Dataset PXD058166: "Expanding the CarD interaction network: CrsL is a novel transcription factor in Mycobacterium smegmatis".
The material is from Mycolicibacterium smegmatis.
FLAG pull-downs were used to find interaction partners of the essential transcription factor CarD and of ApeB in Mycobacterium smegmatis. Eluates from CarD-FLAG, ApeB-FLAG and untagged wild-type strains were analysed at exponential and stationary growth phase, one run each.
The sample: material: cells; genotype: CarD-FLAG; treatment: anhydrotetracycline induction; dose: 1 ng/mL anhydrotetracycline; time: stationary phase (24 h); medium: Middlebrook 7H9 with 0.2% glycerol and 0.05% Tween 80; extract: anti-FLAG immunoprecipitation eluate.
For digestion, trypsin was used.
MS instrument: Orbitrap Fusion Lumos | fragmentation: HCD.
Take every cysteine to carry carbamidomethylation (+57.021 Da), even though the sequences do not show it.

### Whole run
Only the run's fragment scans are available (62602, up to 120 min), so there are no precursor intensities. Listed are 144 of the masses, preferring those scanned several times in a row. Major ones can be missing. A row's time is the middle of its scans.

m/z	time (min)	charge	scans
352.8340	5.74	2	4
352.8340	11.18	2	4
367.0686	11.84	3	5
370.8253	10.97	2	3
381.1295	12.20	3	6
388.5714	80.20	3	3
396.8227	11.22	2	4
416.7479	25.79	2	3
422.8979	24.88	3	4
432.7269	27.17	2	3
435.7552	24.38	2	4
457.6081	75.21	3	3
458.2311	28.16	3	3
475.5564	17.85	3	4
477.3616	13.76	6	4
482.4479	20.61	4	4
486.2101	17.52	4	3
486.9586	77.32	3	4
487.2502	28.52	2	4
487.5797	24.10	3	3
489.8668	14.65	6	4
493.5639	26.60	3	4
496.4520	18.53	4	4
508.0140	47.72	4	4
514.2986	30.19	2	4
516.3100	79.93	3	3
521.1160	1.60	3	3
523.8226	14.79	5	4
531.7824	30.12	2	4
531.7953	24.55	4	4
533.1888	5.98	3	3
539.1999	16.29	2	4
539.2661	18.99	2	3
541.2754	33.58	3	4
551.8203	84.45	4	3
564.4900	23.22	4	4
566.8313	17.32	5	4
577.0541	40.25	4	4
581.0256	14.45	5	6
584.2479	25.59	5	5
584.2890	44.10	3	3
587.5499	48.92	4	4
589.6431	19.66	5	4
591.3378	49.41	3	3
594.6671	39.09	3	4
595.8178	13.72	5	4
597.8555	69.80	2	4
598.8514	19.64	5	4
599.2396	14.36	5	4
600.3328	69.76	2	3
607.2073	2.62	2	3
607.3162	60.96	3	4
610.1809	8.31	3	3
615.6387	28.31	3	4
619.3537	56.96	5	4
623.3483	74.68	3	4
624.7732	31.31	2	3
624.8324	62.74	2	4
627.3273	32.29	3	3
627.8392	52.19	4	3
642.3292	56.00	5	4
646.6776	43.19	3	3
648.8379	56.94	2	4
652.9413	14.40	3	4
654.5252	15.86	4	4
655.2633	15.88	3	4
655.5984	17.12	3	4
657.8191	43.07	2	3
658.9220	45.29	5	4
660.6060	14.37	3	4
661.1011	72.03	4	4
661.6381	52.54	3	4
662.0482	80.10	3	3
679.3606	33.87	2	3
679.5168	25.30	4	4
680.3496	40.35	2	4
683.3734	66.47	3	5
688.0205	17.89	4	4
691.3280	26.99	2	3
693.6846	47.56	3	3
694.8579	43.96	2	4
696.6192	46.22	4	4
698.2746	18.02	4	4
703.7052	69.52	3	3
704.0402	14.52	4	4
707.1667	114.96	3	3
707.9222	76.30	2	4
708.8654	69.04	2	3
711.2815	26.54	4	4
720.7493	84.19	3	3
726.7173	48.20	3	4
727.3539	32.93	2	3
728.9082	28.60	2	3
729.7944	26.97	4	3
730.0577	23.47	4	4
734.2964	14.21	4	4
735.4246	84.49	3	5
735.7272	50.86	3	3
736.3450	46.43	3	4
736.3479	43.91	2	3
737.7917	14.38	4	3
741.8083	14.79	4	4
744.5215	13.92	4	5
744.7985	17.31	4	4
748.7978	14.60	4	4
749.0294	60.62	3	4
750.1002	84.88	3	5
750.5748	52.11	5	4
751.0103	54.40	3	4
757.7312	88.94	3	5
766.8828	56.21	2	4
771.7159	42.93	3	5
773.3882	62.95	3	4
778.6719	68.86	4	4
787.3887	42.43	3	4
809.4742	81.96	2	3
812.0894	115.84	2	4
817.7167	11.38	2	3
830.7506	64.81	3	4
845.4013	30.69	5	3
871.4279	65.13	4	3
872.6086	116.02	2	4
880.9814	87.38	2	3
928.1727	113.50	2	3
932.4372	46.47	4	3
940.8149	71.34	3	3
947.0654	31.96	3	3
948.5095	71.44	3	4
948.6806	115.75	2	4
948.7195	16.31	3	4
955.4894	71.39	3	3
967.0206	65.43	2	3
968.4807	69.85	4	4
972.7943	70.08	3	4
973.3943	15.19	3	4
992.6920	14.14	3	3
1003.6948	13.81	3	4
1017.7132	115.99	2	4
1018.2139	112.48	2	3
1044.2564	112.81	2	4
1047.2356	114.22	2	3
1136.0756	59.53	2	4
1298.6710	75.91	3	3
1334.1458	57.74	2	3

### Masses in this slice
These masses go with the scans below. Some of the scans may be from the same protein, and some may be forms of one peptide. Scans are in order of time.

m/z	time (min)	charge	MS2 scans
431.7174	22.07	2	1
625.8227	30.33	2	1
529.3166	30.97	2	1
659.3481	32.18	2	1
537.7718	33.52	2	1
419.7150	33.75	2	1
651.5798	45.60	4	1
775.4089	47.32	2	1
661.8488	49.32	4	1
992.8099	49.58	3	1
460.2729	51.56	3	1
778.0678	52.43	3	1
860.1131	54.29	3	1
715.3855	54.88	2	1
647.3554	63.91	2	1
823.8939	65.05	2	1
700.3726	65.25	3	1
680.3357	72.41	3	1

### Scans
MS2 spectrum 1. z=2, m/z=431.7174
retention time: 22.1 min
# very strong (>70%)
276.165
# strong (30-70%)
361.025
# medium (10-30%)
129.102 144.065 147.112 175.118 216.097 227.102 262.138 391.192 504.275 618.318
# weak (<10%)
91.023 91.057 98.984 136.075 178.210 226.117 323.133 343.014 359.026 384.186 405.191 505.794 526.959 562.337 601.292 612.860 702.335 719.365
Annotation: 175.118 y1, 276.165 y2, 391.192 y3, 504.275 y4, 618.318 y5, 719.365 y6, 144.065 b1, 601.292 y5-NH3, 702.335 y6-NH3, 227.102 b2-H2O, 216.097 TN internal
Proposed peptide: (ac)-TTNLDTR
Confidence: 0.99
Not ruled out: none
Protein: Integral membrane protein (MSMEG_4292, A0R081)

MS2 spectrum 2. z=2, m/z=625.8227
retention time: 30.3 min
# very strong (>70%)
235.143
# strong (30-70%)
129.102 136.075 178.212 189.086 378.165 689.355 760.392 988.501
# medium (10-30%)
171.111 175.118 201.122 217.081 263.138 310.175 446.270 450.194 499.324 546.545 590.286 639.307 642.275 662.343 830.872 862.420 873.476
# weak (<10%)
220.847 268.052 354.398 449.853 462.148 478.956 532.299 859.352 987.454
Annotation: 175.118 y1, 590.286 y5, 689.355 y6, 760.392 y7, 873.476 y8, 988.501 y9, 263.138 b2, 378.165 b3, 235.143 a2, 171.111 AV internal, 136.075 imm(Y)
Proposed peptide: YVDLAVNTEAR
Confidence: 0.99
Not ruled out: none
Protein: Lysylphosphatidylglycerol biosynthesis bifunctional protein LysX (lysX, A0QYV1)

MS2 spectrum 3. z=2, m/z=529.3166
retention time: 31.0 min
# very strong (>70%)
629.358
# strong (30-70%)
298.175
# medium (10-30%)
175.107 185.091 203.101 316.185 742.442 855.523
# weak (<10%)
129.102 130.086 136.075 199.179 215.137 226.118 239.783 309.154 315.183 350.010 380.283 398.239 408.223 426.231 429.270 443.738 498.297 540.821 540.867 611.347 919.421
Annotation: 629.358 y7, 315.183 y7^2, 742.442 y8, 855.523 y9, 203.101 b2, 316.185 b3, 429.270 b4, 129.102 y1-H2O, 130.086 y1-NH3, 611.347 y7-H2O, 185.091 b2-H2O, 298.175 b3-H2O, 175.107 a2, 215.137 TL internal, 226.118 PGA internal, 426.231 PGATV internal
Proposed peptide: TTLLPGATVGK
Confidence: 0.90
Not ruled out: none
Protein: Non-ribosomal peptide synthase (MSMEI_5978, I7GFG5)

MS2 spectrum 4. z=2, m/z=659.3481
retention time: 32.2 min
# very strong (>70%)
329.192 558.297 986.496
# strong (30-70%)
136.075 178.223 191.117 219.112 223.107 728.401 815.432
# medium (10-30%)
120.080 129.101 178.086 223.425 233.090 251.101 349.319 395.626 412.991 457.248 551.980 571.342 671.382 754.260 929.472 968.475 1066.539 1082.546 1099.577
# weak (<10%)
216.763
Annotation: 329.192 y3, 457.248 y4, 558.297 y5, 671.382 y6, 728.401 y7, 815.432 y8, 929.472 y9, 986.496 y10, 1099.577 y11, 219.112 b2, 1082.546 y11-NH3, 191.117 a2, 120.080 imm(F)
Proposed peptide: AFLGNSGITQPGR
Confidence: 0.99
Not ruled out: none
Protein: Non-ribosomal peptide synthase (MSMEI_5978, I7GFG5)

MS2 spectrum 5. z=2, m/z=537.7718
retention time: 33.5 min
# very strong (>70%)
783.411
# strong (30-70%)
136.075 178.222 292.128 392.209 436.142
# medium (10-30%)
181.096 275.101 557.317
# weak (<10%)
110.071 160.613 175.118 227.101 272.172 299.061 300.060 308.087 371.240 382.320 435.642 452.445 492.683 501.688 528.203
Annotation: 175.118 y1, 272.172 y2, 371.240 y3, 557.317 y4, 783.411 y6, 392.209 y6^2, 292.128 b2, 275.101 b2-NH3, 227.101 PE internal, 136.075 imm(Y)
Proposed peptide: YQPEWVPR
Confidence: 0.99
Not ruled out: none
Protein: Lysylphosphatidylglycerol biosynthesis bifunctional protein LysX (lysX, A0QYV1)

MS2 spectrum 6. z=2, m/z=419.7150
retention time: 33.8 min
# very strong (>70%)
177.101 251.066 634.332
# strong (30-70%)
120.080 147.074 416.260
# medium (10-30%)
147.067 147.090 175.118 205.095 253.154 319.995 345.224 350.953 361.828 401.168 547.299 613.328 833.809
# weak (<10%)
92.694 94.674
Annotation: 175.118 y1, 345.224 y3, 416.260 y4, 547.299 y5, 634.332 y6, 205.095 b2, 177.101 a2, 120.080 imm(F)
Proposed peptide: GFSMALGR
Confidence: 0.95
Not ruled out: none
Protein: Lysylphosphatidylglycerol biosynthesis bifunctional protein LysX (lysX, A0QYV1)

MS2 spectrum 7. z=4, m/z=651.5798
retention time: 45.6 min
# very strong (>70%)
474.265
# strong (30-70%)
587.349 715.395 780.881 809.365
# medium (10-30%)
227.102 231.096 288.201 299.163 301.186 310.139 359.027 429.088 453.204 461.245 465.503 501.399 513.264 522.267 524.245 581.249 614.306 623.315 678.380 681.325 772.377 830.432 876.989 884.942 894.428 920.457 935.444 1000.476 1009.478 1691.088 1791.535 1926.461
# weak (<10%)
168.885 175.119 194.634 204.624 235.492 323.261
Annotation: 175.119 y1, 288.201 y2, 474.265 y4, 587.349 y5, 522.267 y9^2, 453.204 b4, 524.245 b5, 623.315 b6, 780.881 b15^2, 513.264 y9-H2O^2, 935.444 b18-H2O^2, 227.102 PE internal, 231.096 ET internal
Proposed peptide: TVHDAVSEAIGEHITPETELGELR
Confidence: 0.90
Not ruled out: none
Protein: Lysylphosphatidylglycerol biosynthesis bifunctional protein LysX (lysX, A0QYV1)

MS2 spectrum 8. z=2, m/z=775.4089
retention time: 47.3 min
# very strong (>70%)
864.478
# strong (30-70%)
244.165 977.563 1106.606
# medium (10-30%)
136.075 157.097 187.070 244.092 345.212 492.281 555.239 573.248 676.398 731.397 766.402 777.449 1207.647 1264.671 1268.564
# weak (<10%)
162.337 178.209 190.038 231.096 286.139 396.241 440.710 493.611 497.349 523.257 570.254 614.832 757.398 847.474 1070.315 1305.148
Annotation: 244.165 y2, 345.212 y3, 492.281 y4, 676.398 y6, 777.449 y7, 864.478 y8, 977.563 y9, 1106.606 y10, 1207.647 y11, 1264.671 y12, 157.097 b2, 286.139 b3, 573.248 b6, 555.239 b6-H2O, 766.402 precursor-H2O^2, 187.070 GE internal, 231.096 TE internal, 244.092 GEG internal
Proposed peptide: VGEGTEISTALFTPK
Confidence: 0.99
Not ruled out: none
Protein: Non-ribosomal peptide synthase (MSMEI_5978, I7GFG5)

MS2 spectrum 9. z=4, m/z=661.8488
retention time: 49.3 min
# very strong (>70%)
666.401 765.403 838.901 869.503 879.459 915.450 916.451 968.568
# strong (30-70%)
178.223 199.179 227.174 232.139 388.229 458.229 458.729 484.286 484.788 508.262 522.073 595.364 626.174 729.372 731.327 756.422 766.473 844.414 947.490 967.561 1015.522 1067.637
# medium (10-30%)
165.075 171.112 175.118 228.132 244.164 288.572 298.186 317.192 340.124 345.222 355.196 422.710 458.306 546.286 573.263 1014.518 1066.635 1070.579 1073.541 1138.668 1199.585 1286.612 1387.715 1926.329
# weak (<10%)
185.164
Annotation: 175.118 y1, 317.192 y3, 388.229 y4, 947.490 y9, 1199.585 y11, 1286.612 y12, 838.901 y16^2, 546.286 b6, 756.422 b8, 869.503 b9, 968.568 b10, 484.788 b10^2, 484.286 y5-NH3, 340.124 SHD internal
Proposed peptide: KTASGTPLLVGYVASHDPSFDLAAAR
Confidence: 0.90
Not ruled out: none
Protein: Non-ribosomal peptide synthase (MSMEI_5978, I7GFG5)
Likely interfering peptide: RTAEDTGLAVTTVAHLLGR, charge 3, m/z 661.03; its peaks: 232.139 y2, 345.222 y3, 458.306 y4, 573.263 b5, 595.364 y5, 666.401 y6, 731.327 b7, 844.414 b8, 915.450 b9, 967.561 y9, 1014.518 b10, 1066.635 y10

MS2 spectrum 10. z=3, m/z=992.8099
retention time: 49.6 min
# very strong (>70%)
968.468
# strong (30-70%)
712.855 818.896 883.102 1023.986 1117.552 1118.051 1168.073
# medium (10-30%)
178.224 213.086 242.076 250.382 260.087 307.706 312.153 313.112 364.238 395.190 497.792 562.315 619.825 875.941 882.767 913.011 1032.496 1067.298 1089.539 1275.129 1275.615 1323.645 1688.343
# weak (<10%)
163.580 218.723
Annotation: 497.792 y8^2, 562.315 y9^2, 619.825 y10^2, 712.855 y12^2, 818.896 y14^2, 968.468 y17^2, 1032.496 y18^2, 1117.552 y20^2, 1168.073 y21^2, 1275.129 y23^2, 1323.645 y24^2, 260.087 b3, 1023.986 y18-NH3^2, 242.076 b3-H2O, 313.112 b4-H2O, 213.086 PD internal, 312.153 PDV internal, 1118.051 y20^2 iso1
Proposed peptide: DGSAPDVTGLQGELPDADDEPRLPEQVR
Confidence: 0.90
Not ruled out: none
Protein: Lysylphosphatidylglycerol biosynthesis bifunctional protein LysX (lysX, A0QYV1)

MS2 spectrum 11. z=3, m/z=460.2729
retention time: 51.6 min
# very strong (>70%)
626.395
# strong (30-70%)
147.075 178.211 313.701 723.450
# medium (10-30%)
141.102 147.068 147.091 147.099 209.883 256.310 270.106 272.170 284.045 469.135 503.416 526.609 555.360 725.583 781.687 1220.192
Annotation: 272.170 y2, 555.360 y5, 626.395 y6, 313.701 y6^2, 723.450 y7
Proposed peptide: AALAESLPAALVPR
Confidence: 0.90
Not ruled out: none
Protein: Non-ribosomal peptide synthase (MSMEI_5978, I7GFG5)

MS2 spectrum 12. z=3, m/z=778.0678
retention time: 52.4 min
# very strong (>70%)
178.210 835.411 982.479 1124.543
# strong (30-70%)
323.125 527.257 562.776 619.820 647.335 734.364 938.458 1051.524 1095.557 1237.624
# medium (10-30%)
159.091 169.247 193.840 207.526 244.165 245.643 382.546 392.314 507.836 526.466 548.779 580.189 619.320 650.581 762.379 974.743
Annotation: 244.165 y2, 647.335 y7, 734.364 y8, 835.411 y9, 982.479 y10, 1095.557 y11, 938.458 b10, 1124.543 b11, 562.776 b11^2, 1237.624 b12, 619.320 b12^2, 1051.524 y20-NH3^2, 159.091 imm(W), 619.820 b12^2 iso1
Proposed peptide: AAAPLGRDDAWIIFTSGSTGTPK
Confidence: 0.90
Not ruled out: none
Protein: Non-ribosomal peptide synthase (MSMEI_5978, I7GFG5)

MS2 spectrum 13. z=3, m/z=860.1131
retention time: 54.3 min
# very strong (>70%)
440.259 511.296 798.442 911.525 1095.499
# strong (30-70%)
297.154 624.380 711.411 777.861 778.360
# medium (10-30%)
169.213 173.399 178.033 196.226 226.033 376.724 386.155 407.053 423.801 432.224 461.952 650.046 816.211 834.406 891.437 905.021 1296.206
Annotation: 440.259 y4, 511.296 y5, 624.380 y6, 711.411 y7, 798.442 y8, 911.525 y9, 1095.499 b12, 777.861 b16^2, 834.406 b17^2, 297.154 PAQ internal, 778.360 b16^2 iso1
Proposed peptide: TATDDAVGGHAVPAQYLLSSLAPAPR
Confidence: 0.90
Not ruled out: none
Protein: Non-ribosomal peptide synthase (MSMEI_5978, I7GFG5)

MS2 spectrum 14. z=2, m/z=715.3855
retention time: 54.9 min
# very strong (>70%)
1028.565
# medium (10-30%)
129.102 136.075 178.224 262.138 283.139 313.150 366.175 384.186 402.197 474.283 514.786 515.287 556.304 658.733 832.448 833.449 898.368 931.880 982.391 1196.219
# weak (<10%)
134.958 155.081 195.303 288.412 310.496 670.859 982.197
Annotation: 474.283 y3, 832.448 y6, 1028.565 y8, 514.786 y8^2, 402.197 b5, 556.304 y9-H2O^2, 670.859 y12-H2O^2, 283.139 b4-H2O, 384.186 b5-H2O, 515.287 y8^2 iso1, 833.449 y6 iso1
Proposed peptide: AATGTPVMNLWLR
Confidence: 0.85
Not ruled out: other [0.15]
Protein: Non-ribosomal peptide synthase (MSMEI_5978, I7GFG5)

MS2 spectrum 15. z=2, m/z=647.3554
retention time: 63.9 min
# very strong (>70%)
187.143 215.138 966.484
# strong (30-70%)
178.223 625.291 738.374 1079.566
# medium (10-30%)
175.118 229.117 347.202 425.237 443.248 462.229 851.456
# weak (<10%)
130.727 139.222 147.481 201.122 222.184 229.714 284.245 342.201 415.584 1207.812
Annotation: 175.118 y1, 347.202 y3, 462.229 y4, 625.291 y5, 738.374 y6, 851.456 y7, 966.484 y8, 1079.566 y9, 215.138 b2, 443.248 b4, 425.237 b4-H2O, 187.143 a2, 201.122 ID-CO internal, 229.117 ID internal, 342.201 LID internal
Proposed peptide: TLIDILYDTAR
Confidence: 0.99
Not ruled out: none
Protein: Non-ribosomal peptide synthase (MSMEI_5978, I7GFG5)

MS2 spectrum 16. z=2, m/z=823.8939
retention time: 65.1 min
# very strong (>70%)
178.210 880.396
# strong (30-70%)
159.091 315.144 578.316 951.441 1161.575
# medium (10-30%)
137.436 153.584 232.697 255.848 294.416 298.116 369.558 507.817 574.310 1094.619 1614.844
Annotation: 880.396 y7, 951.441 y8, 1161.575 y10, 315.144 b2, 298.116 b2-NH3, 159.091 imm(W)
Proposed peptide: WQGNPIAPWDMFGK
Confidence: 0.90
Not ruled out: none
Protein: Non-ribosomal peptide synthase (MSMEI_5978, I7GFG5)

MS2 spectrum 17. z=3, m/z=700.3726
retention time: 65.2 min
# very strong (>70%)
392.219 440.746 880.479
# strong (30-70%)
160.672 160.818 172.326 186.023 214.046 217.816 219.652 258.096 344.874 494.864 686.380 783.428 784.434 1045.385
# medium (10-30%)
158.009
Annotation: 686.380 y6, 783.428 y7, 392.219 y7^2, 880.479 y8, 440.746 y8^2
Proposed peptide: LGSLAGYLDELSPPPEITAR
Confidence: 0.60
Not ruled out: other [0.40]
Protein: Non-ribosomal peptide synthase (MSMEI_5978, I7GFG5), if the peptide is right

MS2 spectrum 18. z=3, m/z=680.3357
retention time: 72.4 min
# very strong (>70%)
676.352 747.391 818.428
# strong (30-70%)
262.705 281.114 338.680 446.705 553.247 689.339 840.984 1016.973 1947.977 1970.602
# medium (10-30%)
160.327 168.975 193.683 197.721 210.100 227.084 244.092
Annotation: 676.352 y5, 338.680 y5^2, 747.391 y6, 818.428 y7, 244.092 b2
Proposed peptide: NEVSDTFVETVAAPWFAR
Confidence: 0.60
Not ruled out: other [0.40]
Protein: Non-ribosomal peptide synthase (MSMEI_5978, I7GFG5), if the peptide is right

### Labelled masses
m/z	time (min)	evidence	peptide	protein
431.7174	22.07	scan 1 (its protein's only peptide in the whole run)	(ac)-TTNLDTR	Integral membrane protein (A0R081) (rests on one peptide)
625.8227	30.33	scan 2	YVDLAVNTEAR	lysX
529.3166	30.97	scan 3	TTLLPGATVGK	Non-ribosomal peptide synthase (I7GFG5)
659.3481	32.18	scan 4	AFLGNSGITQPGR	Non-ribosomal peptide synthase (I7GFG5)
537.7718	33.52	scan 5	YQPEWVPR	lysX
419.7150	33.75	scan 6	GFSMALGR	lysX
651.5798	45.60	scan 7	TVHDAVSEAIGEHITPETELGELR	lysX
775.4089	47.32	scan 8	VGEGTEISTALFTPK	Non-ribosomal peptide synthase (I7GFG5)
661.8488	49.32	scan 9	KTASGTPLLVGYVASHDPSFDLAAAR	Non-ribosomal peptide synthase (I7GFG5)
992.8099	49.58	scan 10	DGSAPDVTGLQGELPDADDEPRLPEQVR	lysX
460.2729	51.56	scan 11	AALAESLPAALVPR	Non-ribosomal peptide synthase (I7GFG5)
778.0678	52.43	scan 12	AAAPLGRDDAWIIFTSGSTGTPK	Non-ribosomal peptide synthase (I7GFG5)
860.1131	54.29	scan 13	TATDDAVGGHAVPAQYLLSSLAPAPR	Non-ribosomal peptide synthase (I7GFG5)
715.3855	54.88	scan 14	AATGTPVMNLWLR	Non-ribosomal peptide synthase (I7GFG5)
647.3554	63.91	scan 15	TLIDILYDTAR	Non-ribosomal peptide synthase (I7GFG5)
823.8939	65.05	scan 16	WQGNPIAPWDMFGK	Non-ribosomal peptide synthase (I7GFG5)
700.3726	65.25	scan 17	LGSLAGYLDELSPPPEITAR (uncertain)	Non-ribosomal peptide synthase (I7GFG5), if the peptide is right
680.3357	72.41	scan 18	NEVSDTFVETVAAPWFAR (uncertain)	Non-ribosomal peptide synthase (I7GFG5), if the peptide is right

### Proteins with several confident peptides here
- Scans 2, 5, 6, 7 and 10: 5 peptides of Lysylphosphatidylglycerol biosynthesis bifunctional protein LysX (lysX, A0QYV1). These scans cover residues 411-418, 536-543, 598-625, 767-777 and 932-955 of its 1106 residues.
- Scans 3, 4, 8, 9, 11, 12, 13, 14, 15 and 16: 10 peptides of Non-ribosomal peptide synthase (MSMEI_5978, I7GFG5). These scans cover residues 2-38, 147-169, 434-473, 776-786, 954-968, 1005-1017, 1172-1184 and 1280-1293 of its 1311 residues. Scans 17 and 18 may belong here too.